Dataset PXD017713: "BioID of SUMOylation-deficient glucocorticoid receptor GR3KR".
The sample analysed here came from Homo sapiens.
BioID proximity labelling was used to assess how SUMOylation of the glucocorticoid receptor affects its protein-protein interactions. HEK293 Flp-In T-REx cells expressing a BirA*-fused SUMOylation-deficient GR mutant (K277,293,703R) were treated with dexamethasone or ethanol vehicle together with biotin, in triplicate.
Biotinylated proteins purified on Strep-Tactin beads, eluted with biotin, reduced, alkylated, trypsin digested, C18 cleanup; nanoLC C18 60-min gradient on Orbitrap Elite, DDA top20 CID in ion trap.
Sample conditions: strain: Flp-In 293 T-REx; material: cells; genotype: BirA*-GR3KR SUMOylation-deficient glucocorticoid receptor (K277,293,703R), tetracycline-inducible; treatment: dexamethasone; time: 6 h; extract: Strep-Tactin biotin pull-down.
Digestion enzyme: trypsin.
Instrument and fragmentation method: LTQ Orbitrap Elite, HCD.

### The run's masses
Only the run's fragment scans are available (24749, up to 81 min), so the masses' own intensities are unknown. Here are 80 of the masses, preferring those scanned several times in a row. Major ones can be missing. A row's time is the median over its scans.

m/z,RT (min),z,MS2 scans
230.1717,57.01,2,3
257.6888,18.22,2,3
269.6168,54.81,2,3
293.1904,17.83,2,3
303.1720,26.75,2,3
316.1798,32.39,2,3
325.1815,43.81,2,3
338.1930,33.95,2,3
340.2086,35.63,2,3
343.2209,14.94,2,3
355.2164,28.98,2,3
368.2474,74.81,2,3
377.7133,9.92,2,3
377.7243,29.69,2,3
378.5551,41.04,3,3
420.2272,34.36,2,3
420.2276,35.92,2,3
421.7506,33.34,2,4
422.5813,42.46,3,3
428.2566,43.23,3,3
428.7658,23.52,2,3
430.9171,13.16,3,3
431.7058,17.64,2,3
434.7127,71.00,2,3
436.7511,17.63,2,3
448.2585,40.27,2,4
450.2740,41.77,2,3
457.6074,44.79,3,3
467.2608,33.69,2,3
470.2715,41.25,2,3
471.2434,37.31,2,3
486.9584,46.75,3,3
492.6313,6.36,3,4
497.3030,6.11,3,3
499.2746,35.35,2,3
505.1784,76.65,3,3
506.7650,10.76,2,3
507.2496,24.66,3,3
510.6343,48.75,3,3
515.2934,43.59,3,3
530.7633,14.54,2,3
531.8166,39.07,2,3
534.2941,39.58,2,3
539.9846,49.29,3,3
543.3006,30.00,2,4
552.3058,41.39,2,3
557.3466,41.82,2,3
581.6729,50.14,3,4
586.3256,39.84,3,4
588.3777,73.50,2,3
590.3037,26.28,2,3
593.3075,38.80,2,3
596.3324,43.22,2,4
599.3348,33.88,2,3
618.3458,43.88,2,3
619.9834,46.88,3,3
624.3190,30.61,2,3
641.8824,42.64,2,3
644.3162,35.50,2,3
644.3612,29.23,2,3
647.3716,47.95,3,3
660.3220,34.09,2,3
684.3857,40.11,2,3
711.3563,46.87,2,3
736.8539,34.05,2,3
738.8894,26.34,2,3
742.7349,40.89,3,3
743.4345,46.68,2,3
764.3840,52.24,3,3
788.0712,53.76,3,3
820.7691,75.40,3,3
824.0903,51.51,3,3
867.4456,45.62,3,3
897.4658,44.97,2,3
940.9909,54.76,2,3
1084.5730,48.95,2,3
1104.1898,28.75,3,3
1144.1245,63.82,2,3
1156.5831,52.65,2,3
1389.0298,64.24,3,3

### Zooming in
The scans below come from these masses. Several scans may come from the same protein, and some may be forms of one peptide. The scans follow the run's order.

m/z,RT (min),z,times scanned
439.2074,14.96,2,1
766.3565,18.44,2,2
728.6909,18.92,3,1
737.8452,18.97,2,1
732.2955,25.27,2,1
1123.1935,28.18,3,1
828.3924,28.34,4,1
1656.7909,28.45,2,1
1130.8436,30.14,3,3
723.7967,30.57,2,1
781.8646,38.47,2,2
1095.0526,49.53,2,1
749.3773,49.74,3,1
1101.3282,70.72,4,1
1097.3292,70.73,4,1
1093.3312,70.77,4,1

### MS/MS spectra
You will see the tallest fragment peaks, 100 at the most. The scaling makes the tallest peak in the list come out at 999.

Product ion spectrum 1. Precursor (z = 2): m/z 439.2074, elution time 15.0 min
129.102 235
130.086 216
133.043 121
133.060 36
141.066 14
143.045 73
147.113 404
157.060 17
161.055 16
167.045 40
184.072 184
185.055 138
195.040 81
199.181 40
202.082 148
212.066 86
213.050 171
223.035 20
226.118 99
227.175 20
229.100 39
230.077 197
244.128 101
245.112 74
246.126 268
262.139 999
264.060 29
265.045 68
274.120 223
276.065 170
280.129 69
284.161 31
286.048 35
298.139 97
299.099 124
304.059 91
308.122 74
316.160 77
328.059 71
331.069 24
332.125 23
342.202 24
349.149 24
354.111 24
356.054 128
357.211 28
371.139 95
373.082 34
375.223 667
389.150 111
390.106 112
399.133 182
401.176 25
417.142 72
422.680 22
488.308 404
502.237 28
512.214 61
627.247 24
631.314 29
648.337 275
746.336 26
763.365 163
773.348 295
Peak assignments:
147.113: y1 +K
262.139: y2 +D
375.223: y3 +I
488.308: y4 +I
648.337: y5 +C[+57.0215]
763.365: y6 +D
230.077: b2 +ND
390.106: b3 +C[+57.0215]
129.102: y1-H2O
130.086: y1-NH3
244.128: y2-H2O
245.112: y2-NH3
357.211: y3-H2O
631.314: y5-NH3
316.160: y5-NH3++
746.336: y6-NH3
212.066: b2-H2O
213.050: b2-NH3
373.082: b3-NH3
202.082: a2
199.181: internal-II-CO
227.175: internal-II
246.126: internal-C[+57.0215]I-CO
274.120: internal-C[+57.0215]I
276.065: internal-DC[+57.0215]
342.202: internal-IID
389.150: internal-DC[+57.0215]I
133.043: imm. C(cam)
Rank 1: NDC[+57.0215]IIDK (0.99)
Source protein: Glucocorticoid receptor (NR3C1, P04150) (or a close relative)

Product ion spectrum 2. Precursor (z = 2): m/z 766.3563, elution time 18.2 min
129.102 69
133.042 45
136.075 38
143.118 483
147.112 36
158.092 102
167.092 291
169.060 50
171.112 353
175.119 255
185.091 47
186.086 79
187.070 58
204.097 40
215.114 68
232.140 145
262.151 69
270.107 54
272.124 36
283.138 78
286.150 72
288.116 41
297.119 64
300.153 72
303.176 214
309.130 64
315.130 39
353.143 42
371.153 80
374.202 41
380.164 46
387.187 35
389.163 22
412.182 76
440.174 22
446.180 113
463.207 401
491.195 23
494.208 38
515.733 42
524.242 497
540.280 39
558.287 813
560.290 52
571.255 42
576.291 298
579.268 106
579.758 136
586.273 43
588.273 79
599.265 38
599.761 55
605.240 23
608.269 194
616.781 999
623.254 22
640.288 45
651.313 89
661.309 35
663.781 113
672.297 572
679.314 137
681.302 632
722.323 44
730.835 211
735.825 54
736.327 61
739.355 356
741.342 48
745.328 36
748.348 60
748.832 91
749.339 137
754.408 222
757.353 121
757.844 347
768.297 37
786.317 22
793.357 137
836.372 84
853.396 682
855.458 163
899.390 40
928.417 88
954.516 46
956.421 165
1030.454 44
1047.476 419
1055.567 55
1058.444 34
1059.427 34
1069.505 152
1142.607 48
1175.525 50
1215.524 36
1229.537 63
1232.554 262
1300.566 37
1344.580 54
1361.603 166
Peak assignments:
175.119: y1 +R
232.140: y2 +G
303.176: y3 +A
463.207: y4 +C[+57.0215]
576.291: y5 +L
739.355: y6 +Y
853.396: y7 +N
1047.476: y8 +H[+57.0215]
524.242: y8++
1175.525: y9 +Q
588.273: y9++
1232.554: y10 +G
616.781: y10++
1361.603: y11 +E
681.302: y11++
730.835: y12++ +V
171.112: b2 +AV
300.153: b3 +E
679.314: b6 +GQH[+57.0215]
793.357: b7 +N
956.421: b8 +Y
1069.505: b9 +L
1229.537: b10 +C[+57.0215]
1300.566: b11 +A
158.092: y1-NH3
215.114: y2-NH3
286.150: y3-NH3
446.180: y4-NH3
722.323: y6-NH3
836.372: y7-NH3
1030.454: y8-NH3
515.733: y8-NH3++
579.758: y9-NH3++
1215.524: y10-NH3
608.269: y10-NH3++
1344.580: y11-NH3
672.297: y11-H2O++
661.309: b6-H2O
143.118: a2
757.353: parent-H2O++
757.844: parent-NH3++
169.060: internal-EG-H2O
186.086: internal-GQ
187.070: internal-EG
297.119: internal-EGQ-H2O
309.130: internal-H[+57.0215]N
315.130: internal-EGQ
380.164: internal-GQH[+57.0215]
494.208: internal-GQH[+57.0215]N
133.042: imm. C(cam)
136.075: imm. Y
Rank 1: AVEGQH[+57.0215]NYLC[+57.0215]AGR (0.90)
Source protein: Glucocorticoid receptor (NR3C1, P04150) (or a close relative)

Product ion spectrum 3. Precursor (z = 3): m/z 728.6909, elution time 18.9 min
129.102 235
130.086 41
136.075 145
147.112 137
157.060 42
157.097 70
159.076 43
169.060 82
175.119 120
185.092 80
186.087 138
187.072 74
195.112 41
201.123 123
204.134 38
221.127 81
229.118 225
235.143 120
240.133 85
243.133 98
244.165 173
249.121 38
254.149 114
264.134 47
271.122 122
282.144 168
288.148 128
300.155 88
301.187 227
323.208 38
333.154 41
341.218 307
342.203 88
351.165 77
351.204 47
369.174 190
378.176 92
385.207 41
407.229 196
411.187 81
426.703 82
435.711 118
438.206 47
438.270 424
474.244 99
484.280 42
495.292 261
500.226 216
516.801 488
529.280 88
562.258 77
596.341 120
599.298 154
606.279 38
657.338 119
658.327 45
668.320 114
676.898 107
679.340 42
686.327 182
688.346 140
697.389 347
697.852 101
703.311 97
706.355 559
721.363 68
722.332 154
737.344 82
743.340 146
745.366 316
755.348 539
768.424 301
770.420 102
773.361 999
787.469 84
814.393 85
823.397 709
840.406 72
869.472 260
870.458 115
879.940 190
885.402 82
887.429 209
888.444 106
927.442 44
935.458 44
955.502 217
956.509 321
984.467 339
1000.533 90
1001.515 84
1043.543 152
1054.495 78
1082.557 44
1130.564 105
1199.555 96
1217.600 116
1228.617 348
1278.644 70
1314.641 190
Peak assignments:
147.112: y1 +K
244.165: y2 +P
341.218: y3 +P
438.270: y4 +P
495.292: y5 +G
596.341: y6 +T
697.389: y7 +T
768.424: y8 +A
869.472: y9 +T
956.509: y10 +S
1043.543: y11 +S
1130.564: y12 +S
1217.600: y13 +S
1314.641: y14 +P
706.355: y15++ +P
288.148: b2 +MR
385.207: b3 +P
500.226: b4 +D
599.298: b5 +V
300.155: b5++
686.327: b6 +S
773.361: b7 +S
435.711: b8++ +P
1054.495: b10 +PS
129.102: y1-H2O
130.086: y1-NH3
323.208: y3-H2O
697.852: y15-NH3++
271.122: b2-NH3
668.320: b6-H2O
755.348: b7-H2O
378.176: b7-H2O++
426.703: b8-H2O++
562.258: b11-H2O++
606.279: b12-NH3++
745.366: a7
157.097: internal-SP-CO
159.076: internal-TG
185.092: internal-SP
195.112: internal-PP
264.134: internal-SPP-H2O
282.144: internal-SPP
369.174: internal-SSPP
Rank 1: MRPDVSSPPSSSSTATTGPPPK (0.99)
Source protein: Glucocorticoid receptor (NR3C1, P04150)

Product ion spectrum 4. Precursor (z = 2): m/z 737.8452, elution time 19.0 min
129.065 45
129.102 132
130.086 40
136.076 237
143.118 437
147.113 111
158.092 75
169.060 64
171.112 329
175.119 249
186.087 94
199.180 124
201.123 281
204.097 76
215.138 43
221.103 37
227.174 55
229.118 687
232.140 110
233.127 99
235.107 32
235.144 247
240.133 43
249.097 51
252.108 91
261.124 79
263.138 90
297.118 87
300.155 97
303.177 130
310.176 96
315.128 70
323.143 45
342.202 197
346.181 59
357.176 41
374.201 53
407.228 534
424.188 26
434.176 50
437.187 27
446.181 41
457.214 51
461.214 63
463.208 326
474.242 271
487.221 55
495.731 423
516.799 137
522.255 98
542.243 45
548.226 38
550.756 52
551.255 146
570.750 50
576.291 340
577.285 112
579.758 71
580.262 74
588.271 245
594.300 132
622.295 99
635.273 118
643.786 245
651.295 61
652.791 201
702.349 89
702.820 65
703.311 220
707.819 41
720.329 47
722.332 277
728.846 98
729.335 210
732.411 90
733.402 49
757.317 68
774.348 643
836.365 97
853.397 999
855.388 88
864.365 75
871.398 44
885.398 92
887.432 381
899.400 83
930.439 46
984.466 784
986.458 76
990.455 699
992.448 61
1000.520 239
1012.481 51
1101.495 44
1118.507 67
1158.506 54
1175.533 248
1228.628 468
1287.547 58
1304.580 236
Against scan 2, the neutral mass is about 57.02 Da lighter. Shared peaks include scan 2's b2, b3, y1, y2, y3, y4, y5 and y7. Moved by the same mass, divided by the ion's charge: scan 2's b6 to 622.295, b8 to 899.400, b9 to 1012.481, y8 to 990.455, y8++ to 495.731.
Peak assignments:
175.119: y1 +R
232.140: y2 +G
303.177: y3 +A
463.208: y4 +C[+57.0215]
576.291: y5 +L
853.397: y7 +NY
990.455: y8 +H
495.731: y8++
1118.507: y9 +Q
1175.533: y10 +G
588.271: y10++
1304.580: y11 +E
652.791: y11++
171.112: b2 +AV
300.155: b3 +E
357.176: b4 +G
622.295: b6 +QH
899.400: b8 +NY
1012.481: b9 +L
158.092: y1-NH3
446.181: y4-NH3
722.332: y6-NH3
836.365: y7-NH3
487.221: y8-NH3++
1101.495: y9-NH3
1158.506: y10-NH3
579.758: y10-NH3++
1287.547: y11-NH3
643.786: y11-H2O++
143.118: a2
594.300: a6
871.398: a8
728.846: parent-H2O++
729.335: parent-NH3++
129.065: internal-AG
186.087: internal-GQ
201.123: internal-VE-CO
229.118: internal-VE
252.108: internal-HN
297.118: internal-EGQ-H2O
315.128: internal-EGQ
323.143: internal-GQH
437.187: internal-YLC[+57.0215]
136.076: imm. Y
580.262: y10-NH3++ M+1
Rank 1: AVEGQHNYLC[+57.0215]AGR (0.99)
Source protein: Glucocorticoid receptor (NR3C1, P04150) (or a close relative)

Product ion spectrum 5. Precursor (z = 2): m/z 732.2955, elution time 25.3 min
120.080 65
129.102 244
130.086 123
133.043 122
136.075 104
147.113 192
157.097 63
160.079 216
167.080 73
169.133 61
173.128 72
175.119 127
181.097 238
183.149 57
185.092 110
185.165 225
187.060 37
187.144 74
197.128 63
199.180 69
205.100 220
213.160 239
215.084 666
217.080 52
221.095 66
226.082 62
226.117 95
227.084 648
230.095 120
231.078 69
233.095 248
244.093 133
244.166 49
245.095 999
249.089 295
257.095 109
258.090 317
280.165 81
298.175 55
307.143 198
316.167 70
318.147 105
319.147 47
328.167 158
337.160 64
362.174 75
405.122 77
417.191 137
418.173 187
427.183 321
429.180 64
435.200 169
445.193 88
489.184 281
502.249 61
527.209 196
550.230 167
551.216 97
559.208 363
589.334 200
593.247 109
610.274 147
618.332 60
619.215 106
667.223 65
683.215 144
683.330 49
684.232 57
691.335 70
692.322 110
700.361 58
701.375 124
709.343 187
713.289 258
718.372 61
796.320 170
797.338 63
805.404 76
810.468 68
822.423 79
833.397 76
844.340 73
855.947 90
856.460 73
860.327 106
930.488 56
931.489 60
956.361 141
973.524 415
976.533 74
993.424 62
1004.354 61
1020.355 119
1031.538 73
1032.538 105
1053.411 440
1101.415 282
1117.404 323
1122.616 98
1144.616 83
Peak assignments:
147.113: y1 +K
307.143: y2 +C[+57.0215]
435.200: y3 +Q
550.230: y4 +D
713.289: y5 +Y
860.327: y6 +M[+15.9949]
1020.355: y7 +C[+57.0215]
1117.404: y8 +P
559.208: y8++
233.095: b2 +MT
129.102: y1-H2O
130.086: y1-NH3
417.191: y3-H2O
418.173: y3-NH3
956.361: y7-CH4SO
1053.411: y8-CH4SO
527.209: y8-CH4SO++
215.084: b2-H2O
328.167: b3-H2O
205.100: a2
405.122: internal-PC[+57.0215]M[+15.9949]
683.215: internal-PC[+57.0215]M[+15.9949]YD
133.043: imm. C(cam)
136.075: imm. Y
Rank 1: MTLPC[+57.0215]M[+15.9949]YDQC[+57.0215]K as its M+1 isotope (0.99)
Source protein: Glucocorticoid receptor (NR3C1, P04150)

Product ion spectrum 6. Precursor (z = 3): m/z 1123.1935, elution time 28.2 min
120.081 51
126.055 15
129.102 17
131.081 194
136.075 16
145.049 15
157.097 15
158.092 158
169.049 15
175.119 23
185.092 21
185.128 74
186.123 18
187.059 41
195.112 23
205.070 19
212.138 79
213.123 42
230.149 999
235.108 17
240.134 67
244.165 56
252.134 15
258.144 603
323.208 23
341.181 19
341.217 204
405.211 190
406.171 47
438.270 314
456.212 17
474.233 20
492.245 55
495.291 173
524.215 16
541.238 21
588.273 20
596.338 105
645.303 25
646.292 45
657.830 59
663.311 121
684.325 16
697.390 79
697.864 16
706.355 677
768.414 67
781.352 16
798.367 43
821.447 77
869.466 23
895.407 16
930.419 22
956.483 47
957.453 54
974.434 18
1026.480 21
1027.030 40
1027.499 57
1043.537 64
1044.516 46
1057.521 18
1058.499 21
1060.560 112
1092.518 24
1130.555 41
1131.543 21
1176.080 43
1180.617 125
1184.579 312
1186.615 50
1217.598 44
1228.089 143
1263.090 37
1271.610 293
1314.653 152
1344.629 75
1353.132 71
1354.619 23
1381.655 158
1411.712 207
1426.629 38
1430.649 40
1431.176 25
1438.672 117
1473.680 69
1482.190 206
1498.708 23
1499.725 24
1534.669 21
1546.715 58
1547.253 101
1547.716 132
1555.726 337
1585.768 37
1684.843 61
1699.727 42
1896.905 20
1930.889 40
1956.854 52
Against scan 3, the neutral mass is about 1183.51 Da heavier. Recurring here: that scan's y7, y8, y9, y11, y12, y13, y14 and y15++. Shifted by that mass: scan 3's b7 to 1956.854 (b18 here).
Peak assignments:
244.165: y2 +PK
341.217: y3 +P
438.270: y4 +P
495.291: y5 +G
596.338: y6 +T
697.390: y7 +T
768.414: y8 +A
869.466: y9 +T
1043.537: y11 +SS
1130.555: y12 +S
1217.598: y13 +S
1314.653: y14 +P
657.830: y14++
1411.712: y15 +P
706.355: y15++
1585.768: y17 +SS
1684.843: y18 +V
1896.905: y20 +PD
1027.030: y21++ +R
1092.518: y22++ +M
1184.579: y24++ +PS
1228.089: y25++ +S
1271.610: y26++ +S
1353.132: y27++ +Y
1381.655: y28++ +G
1438.672: y29++ +N
1482.190: y30++ +S
1555.726: y31++ +F
258.144: b2 +[+57.0215]-TV
405.211: b3 +F
492.245: b4 +S
663.311: b6 +NG
1956.854: b18
129.102: y1-H2O
323.208: y3-H2O
1176.080: y24-NH3++
1263.090: y26-NH3++
1344.629: y27-NH3++
1473.680: y30-NH3++
1546.715: y31-H2O++
240.134: b2-H2O
474.233: b4-H2O
588.273: b5-H2O
645.303: b6-H2O
646.292: b6-NH3
895.407: b8-H2O
131.081: a1
230.149: a2
157.097: internal-SP-CO
185.092: internal-SP
195.112: internal-PP
235.108: internal-FS
252.134: internal-GPP
406.171: internal-FSNG
120.081: imm. F
136.075: imm. Y
Rank 1: [+57.0215]-TVFSNGYSSPSMRPDVSSPPSSSSTATTGPPPK (0.75)
Source protein: Glucocorticoid receptor (NR3C1, P04150), if the peptide is right

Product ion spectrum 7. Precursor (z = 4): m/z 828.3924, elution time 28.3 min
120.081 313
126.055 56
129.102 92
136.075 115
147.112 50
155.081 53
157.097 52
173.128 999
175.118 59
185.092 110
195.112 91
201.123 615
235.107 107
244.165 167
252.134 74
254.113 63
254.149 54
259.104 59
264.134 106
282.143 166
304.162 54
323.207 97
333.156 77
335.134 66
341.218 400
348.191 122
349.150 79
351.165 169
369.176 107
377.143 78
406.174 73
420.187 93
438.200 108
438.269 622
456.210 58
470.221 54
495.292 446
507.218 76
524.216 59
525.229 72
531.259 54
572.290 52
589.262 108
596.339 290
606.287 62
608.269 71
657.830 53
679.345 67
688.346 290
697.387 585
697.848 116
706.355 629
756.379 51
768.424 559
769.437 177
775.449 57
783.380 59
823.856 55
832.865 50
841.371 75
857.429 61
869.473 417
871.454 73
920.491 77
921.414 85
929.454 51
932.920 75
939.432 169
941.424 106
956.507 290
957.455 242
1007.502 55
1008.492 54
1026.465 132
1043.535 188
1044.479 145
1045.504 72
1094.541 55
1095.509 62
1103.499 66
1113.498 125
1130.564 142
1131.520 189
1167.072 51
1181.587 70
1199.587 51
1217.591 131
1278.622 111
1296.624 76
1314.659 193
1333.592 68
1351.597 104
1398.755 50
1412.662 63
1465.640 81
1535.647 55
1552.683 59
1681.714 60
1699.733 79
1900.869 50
Relative to scan 3, the neutral mass is about 1126.49 Da heavier. Shared peaks include scan 3's y8, y9, y10, y11, y12, y13, y14 and y15++.
Peak assignments:
147.112: y1 +K
244.165: y2 +P
341.218: y3 +P
438.269: y4 +P
495.292: y5 +G
596.339: y6 +T
697.387: y7 +T
768.424: y8 +A
869.473: y9 +T
956.507: y10 +S
1043.535: y11 +S
1130.564: y12 +S
1217.591: y13 +S
1314.659: y14 +P
657.830: y14++
706.355: y15++ +P
201.123: b2 +TV
348.191: b3 +F
606.287: b6 +SNG
129.102: y1-H2O
323.207: y3-H2O
1199.587: y13-H2O
697.848: y15-NH3++
531.259: b5-H2O
589.262: b6-NH3
941.424: b18-H2O++
173.128: a2
155.081: internal-GP
157.097: internal-SP-CO
185.092: internal-SP
195.112: internal-PP
235.107: internal-FS
252.134: internal-GPP
259.104: internal-SNG
264.134: internal-SPP-H2O
282.143: internal-SPP
335.134: internal-NGY
349.150: internal-FSN
369.176: internal-SSPP
406.174: internal-FSNG
456.210: internal-PPSSS
120.081: imm. F
136.075: imm. Y
Rank 1: TVFSNGYSSPSMRPDVSSPPSSSSTATTGPPPK (0.99)
Source protein: Glucocorticoid receptor (NR3C1, P04150)

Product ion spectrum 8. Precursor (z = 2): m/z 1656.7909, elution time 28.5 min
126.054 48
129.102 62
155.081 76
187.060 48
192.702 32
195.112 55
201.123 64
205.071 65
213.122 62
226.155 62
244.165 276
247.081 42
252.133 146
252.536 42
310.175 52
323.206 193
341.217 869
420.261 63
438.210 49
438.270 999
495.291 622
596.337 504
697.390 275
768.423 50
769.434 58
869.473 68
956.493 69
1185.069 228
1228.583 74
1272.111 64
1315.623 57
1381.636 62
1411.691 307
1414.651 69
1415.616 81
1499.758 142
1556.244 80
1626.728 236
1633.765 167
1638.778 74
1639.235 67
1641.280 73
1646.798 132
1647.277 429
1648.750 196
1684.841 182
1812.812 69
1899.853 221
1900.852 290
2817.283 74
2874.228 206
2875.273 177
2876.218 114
Peak assignments:
244.165: y2 +PK
341.217: y3 +P
438.270: y4 +P
495.291: y5 +G
596.337: y6 +T
697.390: y7 +T
768.423: y8 +A
869.473: y9 +T
956.493: y10 +S
1411.691: y15
1684.841: y18 +VSS
1381.636: y28++
201.123: b2 +TV
1414.651: b13
1626.728: b15 +PD
1812.812: b17 +VS
1899.853: b18 +S
129.102: y1-H2O
226.155: y2-H2O
323.206: y3-H2O
420.261: y4-H2O
1646.798: parent-H2O++
1647.277: parent-NH3++
155.081: internal-GP
195.112: internal-PP
252.133: internal-GPP
1900.852: b18 M+1
Rank 1: TVFSNGYSSPSMRPDVSSPPSSSSTATTGPPPK as its M+2 isotope (0.90)
Source protein: Glucocorticoid receptor (NR3C1, P04150)

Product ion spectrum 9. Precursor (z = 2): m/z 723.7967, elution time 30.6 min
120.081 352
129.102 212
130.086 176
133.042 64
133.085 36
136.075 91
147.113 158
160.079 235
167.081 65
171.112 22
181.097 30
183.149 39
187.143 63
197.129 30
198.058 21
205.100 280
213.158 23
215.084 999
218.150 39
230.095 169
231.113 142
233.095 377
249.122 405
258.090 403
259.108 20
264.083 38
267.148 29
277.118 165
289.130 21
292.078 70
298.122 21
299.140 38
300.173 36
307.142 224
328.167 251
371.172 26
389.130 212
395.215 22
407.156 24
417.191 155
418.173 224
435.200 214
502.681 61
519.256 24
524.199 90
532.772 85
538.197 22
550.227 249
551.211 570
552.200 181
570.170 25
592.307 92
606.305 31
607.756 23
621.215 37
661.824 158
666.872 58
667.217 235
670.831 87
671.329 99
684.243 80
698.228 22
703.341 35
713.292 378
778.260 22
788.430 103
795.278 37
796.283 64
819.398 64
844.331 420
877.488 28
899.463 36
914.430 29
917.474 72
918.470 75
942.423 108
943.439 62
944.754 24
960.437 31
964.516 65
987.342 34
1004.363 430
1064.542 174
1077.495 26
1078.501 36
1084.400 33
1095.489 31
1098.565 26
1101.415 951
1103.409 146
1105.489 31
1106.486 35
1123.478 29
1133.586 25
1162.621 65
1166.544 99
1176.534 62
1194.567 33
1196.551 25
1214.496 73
Peak assignments:
147.113: y1 +K
307.142: y2 +C[+57.0215]
435.200: y3 +Q
550.227: y4 +D
713.292: y5 +Y
844.331: y6 +M
1004.363: y7 +C[+57.0215]
502.681: y7++
1101.415: y8 +P
551.211: y8++
1214.496: y9 +L
607.756: y9++
233.095: b2 +MT
129.102: y1-H2O
130.086: y1-NH3
417.191: y3-H2O
418.173: y3-NH3
987.342: y7-NH3
215.084: b2-H2O
328.167: b3-H2O
205.100: a2
230.095: internal-PC[+57.0215]-CO
258.090: internal-PC[+57.0215]
264.083: internal-C[+57.0215]M-CO
292.078: internal-C[+57.0215]M
371.172: internal-LPC[+57.0215]
389.130: internal-PC[+57.0215]M
407.156: internal-YDQ
538.197: internal-MYDQ
570.170: internal-C[+57.0215]MYD
667.217: internal-PC[+57.0215]MYD
795.278: internal-PC[+57.0215]MYDQ
133.042: imm. C(cam)
136.075: imm. Y
Rank 1: MTLPC[+57.0215]MYDQC[+57.0215]K (0.99)
Source protein: Glucocorticoid receptor (NR3C1, P04150)

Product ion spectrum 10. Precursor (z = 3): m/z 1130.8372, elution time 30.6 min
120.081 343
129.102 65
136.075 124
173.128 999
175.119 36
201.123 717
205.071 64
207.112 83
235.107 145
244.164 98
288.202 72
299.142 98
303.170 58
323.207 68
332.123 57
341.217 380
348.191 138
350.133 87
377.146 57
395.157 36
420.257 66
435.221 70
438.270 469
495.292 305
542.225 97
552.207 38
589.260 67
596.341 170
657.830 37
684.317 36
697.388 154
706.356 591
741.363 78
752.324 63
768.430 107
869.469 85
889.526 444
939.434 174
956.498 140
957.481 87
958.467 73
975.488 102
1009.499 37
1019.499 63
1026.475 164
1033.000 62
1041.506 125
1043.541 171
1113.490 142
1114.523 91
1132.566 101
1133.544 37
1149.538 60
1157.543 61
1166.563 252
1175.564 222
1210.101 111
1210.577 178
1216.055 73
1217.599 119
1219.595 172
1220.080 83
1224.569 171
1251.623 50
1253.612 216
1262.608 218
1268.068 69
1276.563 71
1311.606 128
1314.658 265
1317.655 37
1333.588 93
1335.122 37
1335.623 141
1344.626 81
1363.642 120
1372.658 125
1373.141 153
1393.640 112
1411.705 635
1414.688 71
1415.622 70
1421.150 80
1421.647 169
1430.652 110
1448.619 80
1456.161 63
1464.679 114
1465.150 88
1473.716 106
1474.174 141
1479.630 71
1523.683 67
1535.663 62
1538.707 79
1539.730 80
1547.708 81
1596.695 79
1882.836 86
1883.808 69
Peak assignments:
244.164: y2 +PK
341.217: y3 +P
438.270: y4 +P
495.292: y5 +G
596.341: y6 +T
697.388: y7 +T
768.430: y8 +A
869.469: y9 +T
956.498: y10 +S
1043.541: y11 +S
1217.599: y13 +SS
1314.658: y14 +P
657.830: y14++
1411.705: y15 +P
706.356: y15++
1224.569: y24++
1268.068: y25++ +S
1311.606: y26++ +S
1421.647: y28++ +GY
201.123: b2 +TV
348.191: b3 +F
435.221: b4 +S
1448.619: b28++
129.102: y1-H2O
323.207: y3-H2O
420.257: y4-H2O
1175.564: y24-H3PO4++
1216.055: y24-NH3++
1262.608: y26-H3PO4++
1372.658: y28-H3PO4++
589.260: b6-NH3
752.324: b7-NH3
173.128: a2
207.112: internal-FS-CO
235.107: internal-FS
395.157: internal-GYSS
684.317: internal-PSMRPD
120.081: imm. F
136.075: imm. Y
Rank 1: TVFSNGYSSPSMRPDVSS[+79.9663]PPSSSSTATTGPPPK (0.40); alternatively TVFSNGYSSPS[+79.9663]MRPDVSSPPSSSSTATTGPPPK (0.25); alternatively TVFSNGYSSPSMRPDVS[+79.9663]SPPSSSSTATTGPPPK (0.20)
Positional isomers that this scan does not fully resolve.
Source protein: Glucocorticoid receptor (NR3C1, P04150)

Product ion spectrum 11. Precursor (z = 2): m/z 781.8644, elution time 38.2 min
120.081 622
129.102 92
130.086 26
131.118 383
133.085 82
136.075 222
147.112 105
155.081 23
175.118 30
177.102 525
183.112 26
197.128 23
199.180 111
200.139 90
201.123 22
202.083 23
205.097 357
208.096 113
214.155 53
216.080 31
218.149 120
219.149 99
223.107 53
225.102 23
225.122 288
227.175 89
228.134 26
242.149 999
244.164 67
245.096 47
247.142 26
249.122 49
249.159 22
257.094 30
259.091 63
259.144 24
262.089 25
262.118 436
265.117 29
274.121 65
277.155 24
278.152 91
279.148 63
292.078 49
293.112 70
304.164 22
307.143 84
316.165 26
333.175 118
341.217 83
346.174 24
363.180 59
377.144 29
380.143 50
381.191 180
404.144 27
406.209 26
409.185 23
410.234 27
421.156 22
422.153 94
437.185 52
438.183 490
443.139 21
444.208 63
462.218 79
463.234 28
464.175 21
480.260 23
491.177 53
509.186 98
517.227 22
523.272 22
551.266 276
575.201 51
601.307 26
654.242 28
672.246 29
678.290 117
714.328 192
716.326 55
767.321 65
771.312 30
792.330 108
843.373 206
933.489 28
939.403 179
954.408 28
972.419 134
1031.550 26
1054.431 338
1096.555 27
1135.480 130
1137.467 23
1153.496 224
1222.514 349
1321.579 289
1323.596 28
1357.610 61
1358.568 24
Peak assignments:
147.112: y1 +K
278.152: y2 +M
438.183: y3 +C[+57.0215]
551.266: y4 +L
714.328: y5 +Y
843.373: y6 +E
972.419: y7 +E
1135.480: y8 +Y
1222.514: y9 +S
1321.579: y10 +V
242.149: b2 +LQ
341.217: b3 +V
129.102: y1-H2O
130.086: y1-NH3
421.156: y3-NH3
954.408: y7-H2O
716.326: y11-H2O++
225.122: b2-NH3
410.234: b4-H2O
214.155: a2
380.143: internal-SYE
404.144: internal-YEE-H2O
422.153: internal-YEE
437.185: internal-YLC[+57.0215]
509.186: internal-SYEE
136.075: imm. Y
Rank 1: LQVSYEEYLC[+57.0215]MK (0.99)
Source protein: Glucocorticoid receptor (NR3C1, P04150)
Likely also present: GFGFVDFNSEEDAK, charge 2, m/z 781.34; its peaks: b2 205.097, y2 218.149, b3 262.118, y3 333.175, b4 409.185, y4 462.218, y6 678.290, y7 792.330, y8 939.403, y9 1054.431, y10 1153.496

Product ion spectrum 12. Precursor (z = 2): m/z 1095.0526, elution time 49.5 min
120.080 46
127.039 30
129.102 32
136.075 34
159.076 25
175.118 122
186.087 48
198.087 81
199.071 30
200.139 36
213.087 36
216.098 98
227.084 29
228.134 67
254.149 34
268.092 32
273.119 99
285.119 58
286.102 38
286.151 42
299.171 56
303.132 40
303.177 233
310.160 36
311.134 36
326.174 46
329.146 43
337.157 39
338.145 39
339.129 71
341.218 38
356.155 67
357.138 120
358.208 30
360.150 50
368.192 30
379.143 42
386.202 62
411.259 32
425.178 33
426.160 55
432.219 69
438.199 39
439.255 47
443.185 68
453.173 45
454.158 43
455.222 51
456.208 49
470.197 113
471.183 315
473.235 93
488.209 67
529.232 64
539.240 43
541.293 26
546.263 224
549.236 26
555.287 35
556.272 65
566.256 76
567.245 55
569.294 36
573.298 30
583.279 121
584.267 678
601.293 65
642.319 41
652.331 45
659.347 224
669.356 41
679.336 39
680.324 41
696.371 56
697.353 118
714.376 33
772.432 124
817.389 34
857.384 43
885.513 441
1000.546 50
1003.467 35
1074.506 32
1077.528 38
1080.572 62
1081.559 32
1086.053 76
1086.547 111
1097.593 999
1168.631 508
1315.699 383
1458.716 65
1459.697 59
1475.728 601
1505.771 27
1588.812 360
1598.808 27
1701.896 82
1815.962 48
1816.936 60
Peak assignments:
175.118: y1 +R
303.177: y2 +Q
432.219: y3 +E
546.263: y4 +N
659.347: y5 +I
772.432: y6 +I
885.513: y7 +L
1000.546: y8 +D
1097.593: y9 +P
1168.631: y10 +A
1315.699: y11 +F
1475.728: y12 +C[+57.0215]
1588.812: y13 +L
1701.896: y14 +L
216.098: b2 +QS
303.132: b3 +S
488.209: b5 +AN
601.293: b6 +L
714.376: b7 +L
286.151: y2-NH3
529.232: y4-NH3
642.319: y5-NH3
1080.572: y9-NH3
198.087: b2-H2O
199.071: b2-NH3
285.119: b3-H2O
286.102: b3-NH3
356.155: b4-H2O
357.138: b4-NH3
470.197: b5-H2O
471.183: b5-NH3
583.279: b6-H2O
584.267: b6-NH3
696.371: b7-H2O
697.353: b7-NH3
857.384: b8-NH3
1003.467: b9-H2O
1074.506: b10-H2O
573.298: a6
1086.053: parent-H2O++
1086.547: parent-NH3++
159.076: internal-SA
186.087: internal-AN
200.139: internal-NL-CO
213.087: internal-PD
228.134: internal-NL
273.119: internal-SAN
299.171: internal-ANL
341.218: internal-NLL
360.150: internal-SSAN
379.143: internal-C[+57.0215]FA
386.202: internal-SANL
439.255: internal-PDLI
120.080: imm. F
Rank 1: QSSANLLC[+57.0215]FAPDLIINEQR (0.99)
Source protein: Glucocorticoid receptor (NR3C1, P04150)

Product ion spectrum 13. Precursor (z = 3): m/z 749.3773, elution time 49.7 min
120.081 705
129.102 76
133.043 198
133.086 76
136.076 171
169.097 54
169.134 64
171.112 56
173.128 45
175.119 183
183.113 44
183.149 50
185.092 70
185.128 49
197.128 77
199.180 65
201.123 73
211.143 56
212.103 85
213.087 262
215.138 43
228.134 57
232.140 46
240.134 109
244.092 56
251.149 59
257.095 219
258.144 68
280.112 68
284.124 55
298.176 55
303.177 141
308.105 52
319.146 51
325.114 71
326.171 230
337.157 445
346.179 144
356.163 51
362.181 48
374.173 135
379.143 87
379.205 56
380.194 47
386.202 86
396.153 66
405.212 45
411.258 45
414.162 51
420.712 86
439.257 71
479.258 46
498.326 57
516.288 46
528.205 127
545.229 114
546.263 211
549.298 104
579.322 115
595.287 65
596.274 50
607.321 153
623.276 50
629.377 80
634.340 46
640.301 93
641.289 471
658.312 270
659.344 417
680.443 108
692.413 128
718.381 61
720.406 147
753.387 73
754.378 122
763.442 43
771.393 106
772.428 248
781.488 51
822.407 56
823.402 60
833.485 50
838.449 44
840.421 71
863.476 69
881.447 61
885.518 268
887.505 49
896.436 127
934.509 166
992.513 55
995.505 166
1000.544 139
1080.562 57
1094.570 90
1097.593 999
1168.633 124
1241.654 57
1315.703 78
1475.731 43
Peak assignments:
175.119: y1 +R
303.177: y2 +Q
546.263: y4 +NE
659.344: y5 +I
772.428: y6 +I
885.518: y7 +L
1000.544: y8 +D
1097.593: y9 +P
549.298: y9++
1168.633: y10 +A
1315.703: y11 +F
1475.731: y12 +C[+57.0215]
545.229: b5
658.312: b6 +L
771.393: b7 +L
1080.562: y9-NH3
414.162: b4-NH3
528.205: b5-NH3
640.301: b6-H2O
641.289: b6-NH3
753.387: b7-H2O
754.378: b7-NH3
169.097: internal-AP
185.092: internal-PD-CO
213.087: internal-PD
228.134: internal-NL
244.092: internal-NE
280.112: internal-C[+57.0215]F-CO
284.124: internal-APD
308.105: internal-C[+57.0215]F
326.171: internal-PDL
379.143: internal-C[+57.0215]FA
386.202: internal-SANL
439.257: internal-PDLI
120.081: imm. F
133.043: imm. C(cam)
Rank 1: [+57.0215]-QSSANLLC[+57.0215]FAPDLIINEQR (0.40)
Source protein: Glucocorticoid receptor (NR3C1, P04150), if the peptide is right

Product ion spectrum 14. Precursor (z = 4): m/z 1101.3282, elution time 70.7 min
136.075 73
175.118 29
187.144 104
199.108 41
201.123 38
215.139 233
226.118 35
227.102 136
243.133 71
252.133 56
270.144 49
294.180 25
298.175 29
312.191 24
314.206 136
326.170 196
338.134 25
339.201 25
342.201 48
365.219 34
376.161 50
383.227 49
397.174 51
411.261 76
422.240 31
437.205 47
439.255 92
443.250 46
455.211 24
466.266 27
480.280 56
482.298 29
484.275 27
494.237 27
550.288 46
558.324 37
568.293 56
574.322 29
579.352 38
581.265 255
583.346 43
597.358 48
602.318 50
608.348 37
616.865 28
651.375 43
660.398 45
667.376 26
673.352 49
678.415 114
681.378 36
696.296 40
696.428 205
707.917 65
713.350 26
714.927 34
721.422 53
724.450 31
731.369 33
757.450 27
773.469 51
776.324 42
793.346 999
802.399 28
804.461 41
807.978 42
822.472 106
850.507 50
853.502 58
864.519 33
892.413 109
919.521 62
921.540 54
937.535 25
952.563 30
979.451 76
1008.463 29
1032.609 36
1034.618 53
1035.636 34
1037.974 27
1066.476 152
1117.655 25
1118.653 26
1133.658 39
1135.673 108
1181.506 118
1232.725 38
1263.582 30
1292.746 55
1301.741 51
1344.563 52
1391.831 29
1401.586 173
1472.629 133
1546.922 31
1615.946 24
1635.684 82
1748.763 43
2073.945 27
Peak assignments:
175.118: y1 +R
494.237: y3 +TW[+31.9898]
581.265: y4 +S
696.296: y5 +D
793.346: y6 +P
397.174: y6++
892.413: y7 +V
979.451: y8 +S
1066.476: y9 +S
1181.506: y10 +D
1344.563: y11 +Y
1401.586: y12 +G
1472.629: y13 +A
1635.684: y14 +Y
1748.763: y15 +L
2073.945: y18 +PEV
215.139: b2 +TI
314.206: b3 +V
411.261: b4 +P
482.298: b5 +A
583.346: b6 +T
696.428: b7 +L
921.540: b9 +PQ
1034.618: b10 +L
1135.673: b11 +T
1232.725: b12 +P
376.161: y2-NH3
776.324: y6-NH3
1263.582: y22-H2O++
678.415: b7-H2O
1117.655: b11-H2O
1118.653: b11-NH3
1615.946: b16-NH3
187.144: a2
199.108: internal-TP
201.123: internal-SL
226.118: internal-PQ
227.102: internal-EP
243.133: internal-LE
252.133: internal-PAT-H2O
270.144: internal-PAT
294.180: internal-TLP-H2O
312.191: internal-TLP
326.170: internal-PEV
339.201: internal-LPQ
342.201: internal-LEV
383.227: internal-PATL
439.255: internal-VIEP
443.250: internal-SLLE
455.211: internal-EPEV
480.280: internal-PATLP
602.318: internal-PEVLY
673.352: internal-PEVLYA
136.075: imm. Y
Rank 1: TIVPATLPQLTPTLVSLLEVIEPEVLYAGYDSSVPDSTW[+31.9898]R (0.90)
Source protein: Glucocorticoid receptor (NR3C1, P04150)

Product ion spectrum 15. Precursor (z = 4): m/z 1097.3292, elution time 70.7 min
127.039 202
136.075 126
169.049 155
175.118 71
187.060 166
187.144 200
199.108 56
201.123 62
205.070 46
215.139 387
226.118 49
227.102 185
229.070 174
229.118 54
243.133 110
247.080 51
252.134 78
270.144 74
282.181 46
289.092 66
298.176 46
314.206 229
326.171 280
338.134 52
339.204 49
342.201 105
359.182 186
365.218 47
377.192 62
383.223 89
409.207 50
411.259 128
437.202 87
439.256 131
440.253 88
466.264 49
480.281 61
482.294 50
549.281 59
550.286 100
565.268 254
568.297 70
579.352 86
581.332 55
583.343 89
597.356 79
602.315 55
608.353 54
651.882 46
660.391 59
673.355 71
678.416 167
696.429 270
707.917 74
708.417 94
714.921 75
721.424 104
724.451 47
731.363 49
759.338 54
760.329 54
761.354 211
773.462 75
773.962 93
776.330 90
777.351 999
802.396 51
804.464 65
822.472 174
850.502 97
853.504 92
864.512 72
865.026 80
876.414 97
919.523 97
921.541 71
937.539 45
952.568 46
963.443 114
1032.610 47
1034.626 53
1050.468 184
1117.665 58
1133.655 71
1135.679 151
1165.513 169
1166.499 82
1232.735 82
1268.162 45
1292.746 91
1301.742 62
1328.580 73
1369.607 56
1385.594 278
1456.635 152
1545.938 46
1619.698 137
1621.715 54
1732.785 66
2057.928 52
Relative to scan 14, the neutral mass is about 16.00 Da lighter. Recurring here: scan 14's b5, b6, b7, b9, b10, b11, b12 and y1. Shifted by that mass: that scan's y4 to 565.268, y6 to 777.351, y7 to 876.414, y8 to 963.443, y9 to 1050.468.
Peak assignments:
175.118: y1 +R
377.192: y2 +W[+15.9949]
565.268: y4 +ST
777.351: y6 +PD
876.414: y7 +V
963.443: y8 +S
1050.468: y9 +S
1165.513: y10 +D
1328.580: y11 +Y
1385.594: y12 +G
1456.635: y13 +A
1619.698: y14 +Y
1732.785: y15 +L
2057.928: y18 +PEV
215.139: b2 +TI
314.206: b3 +V
411.259: b4 +P
482.294: b5 +A
583.343: b6 +T
696.429: b7 +L
921.541: b9 +PQ
1034.626: b10 +L
1135.679: b11 +T
1232.735: b12 +P
1545.938: b15 +TLV
359.182: y2-H2O
759.338: y6-H2O
760.329: y6-NH3
678.416: b7-H2O
1117.665: b11-H2O
187.144: a2
199.108: internal-TP
201.123: internal-SL
226.118: internal-PQ
227.102: internal-EP
229.118: internal-EV
243.133: internal-LE
252.134: internal-PAT-H2O
270.144: internal-PAT
326.171: internal-PEV
339.204: internal-LPQ
342.201: internal-LEV
439.256: internal-VIEP
480.281: internal-PATLP
602.315: internal-PEVLY
673.355: internal-PEVLYA
136.075: imm. Y
Rank 1: TIVPATLPQLTPTLVSLLEVIEPEVLYAGYDSSVPDSTW[+15.9949]R (0.90)
Source protein: Glucocorticoid receptor (NR3C1, P04150)

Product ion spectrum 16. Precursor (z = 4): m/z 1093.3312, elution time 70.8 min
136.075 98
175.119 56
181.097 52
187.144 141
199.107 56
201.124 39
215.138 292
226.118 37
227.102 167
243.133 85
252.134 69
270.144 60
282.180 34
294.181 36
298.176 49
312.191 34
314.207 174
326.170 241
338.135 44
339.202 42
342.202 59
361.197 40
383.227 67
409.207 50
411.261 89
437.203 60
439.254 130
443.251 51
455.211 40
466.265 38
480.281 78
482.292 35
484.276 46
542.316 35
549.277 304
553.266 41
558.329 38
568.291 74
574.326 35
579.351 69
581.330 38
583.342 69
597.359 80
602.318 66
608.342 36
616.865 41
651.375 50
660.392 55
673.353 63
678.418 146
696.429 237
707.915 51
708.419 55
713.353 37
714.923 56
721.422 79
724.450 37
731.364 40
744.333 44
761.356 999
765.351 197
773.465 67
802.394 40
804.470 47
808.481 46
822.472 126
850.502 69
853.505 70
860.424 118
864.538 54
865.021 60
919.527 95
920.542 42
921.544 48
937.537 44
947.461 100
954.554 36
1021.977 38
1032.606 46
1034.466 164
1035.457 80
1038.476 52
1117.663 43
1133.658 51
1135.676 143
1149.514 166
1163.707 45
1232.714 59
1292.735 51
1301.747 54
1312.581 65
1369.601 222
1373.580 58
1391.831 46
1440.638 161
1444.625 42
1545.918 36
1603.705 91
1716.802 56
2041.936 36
Compared with scan 15, the neutral mass is about 15.99 Da lighter. Shared peaks include scan 15's b5, b6, b7, b9, b11, b12, b15 and y1. Shifted by that mass: that scan's y2 to 361.197, y4 to 549.277, y6 to 761.356, y7 to 860.424, y8 to 947.461.
Peak assignments:
175.119: y1 +R
361.197: y2 +W
549.277: y4 +ST
761.356: y6 +PD
860.424: y7 +V
947.461: y8 +S
1149.514: y10 +DS
1312.581: y11 +Y
1369.601: y12 +G
1440.638: y13 +A
1603.705: y14 +Y
1716.802: y15 +L
2041.936: y18 +PEV
215.138: b2 +TI
314.207: b3 +V
411.261: b4 +P
482.292: b5 +A
583.342: b6 +T
696.429: b7 +L
921.544: b9 +PQ
1135.676: b11 +LT
1232.714: b12 +P
1545.918: b15 +TLV
744.333: y6-NH3
678.418: b7-H2O
1117.663: b11-H2O
187.144: a2
181.097: internal-TP-H2O
199.107: internal-TP
201.124: internal-SL
226.118: internal-PQ
227.102: internal-EP
243.133: internal-LE
252.134: internal-PAT-H2O
270.144: internal-PAT
294.181: internal-TLP-H2O
312.191: internal-TLP
326.170: internal-PEV
339.202: internal-LPQ
342.202: internal-LEV
383.227: internal-PATL
439.254: internal-VIEP
443.251: internal-SLLE
455.211: internal-EPEV
480.281: internal-PATLP
602.318: internal-PEVLY
608.342: internal-PATLPQ
673.353: internal-PEVLYA
136.075: imm. Y
Rank 1: TIVPATLPQLTPTLVSLLEVIEPEVLYAGYDSSVPDSTWR (0.99)
Source protein: Glucocorticoid receptor (NR3C1, P04150)

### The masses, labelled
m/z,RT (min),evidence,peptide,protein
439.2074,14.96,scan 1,NDC[+57.0215]IIDK,NR3C1 (or a close relative)
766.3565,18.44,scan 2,AVEGQH[+57.0215]NYLC[+57.0215]AGR,NR3C1 (or a close relative)
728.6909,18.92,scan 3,MRPDVSSPPSSSSTATTGPPPK,NR3C1
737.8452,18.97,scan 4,AVEGQHNYLC[+57.0215]AGR,NR3C1 (or a close relative)
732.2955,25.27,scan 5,MTLPC[+57.0215]M[+15.9949]YDQC[+57.0215]K as its M+1 isotope,NR3C1
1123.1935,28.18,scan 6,[+57.0215]-TVFSNGYSSPSMRPDVSSPPSSSSTATTGPPPK (uncertain),"NR3C1, if the peptide is right"
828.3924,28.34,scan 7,TVFSNGYSSPSMRPDVSSPPSSSSTATTGPPPK,NR3C1
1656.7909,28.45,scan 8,TVFSNGYSSPSMRPDVSSPPSSSSTATTGPPPK as its M+2 isotope,NR3C1
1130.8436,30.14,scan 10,TVFSNGYSSPSMRPDVSS[+79.9663]PPSSSSTATTGPPPK (site uncertain),NR3C1
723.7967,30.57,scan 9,MTLPC[+57.0215]MYDQC[+57.0215]K,NR3C1
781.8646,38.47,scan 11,LQVSYEEYLC[+57.0215]MK,NR3C1
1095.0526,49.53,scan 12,QSSANLLC[+57.0215]FAPDLIINEQR,NR3C1
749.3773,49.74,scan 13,[+57.0215]-QSSANLLC[+57.0215]FAPDLIINEQR (only a guess),"NR3C1, if the peptide is right"
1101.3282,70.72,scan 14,TIVPATLPQLTPTLVSLLEVIEPEVLYAGYDSSVPDSTW[+31.9898]R,NR3C1
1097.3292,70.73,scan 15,TIVPATLPQLTPTLVSLLEVIEPEVLYAGYDSSVPDSTW[+15.9949]R,NR3C1
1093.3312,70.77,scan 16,TIVPATLPQLTPTLVSLLEVIEPEVLYAGYDSSVPDSTWR,NR3C1

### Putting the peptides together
- Scans 1, 2, 3, 4, 5, 7, 8, 9, 10, 11, 12, 14, 15 and 16: 8 peptides of Glucocorticoid receptor (NR3C1, P04150). These scans cover residues 387-419, 448-467, 519-558, 615-644 and 656-667 of its 777 residues. 2 of the peptides could also come from a close relative. Scans 6 and 13 may belong here too.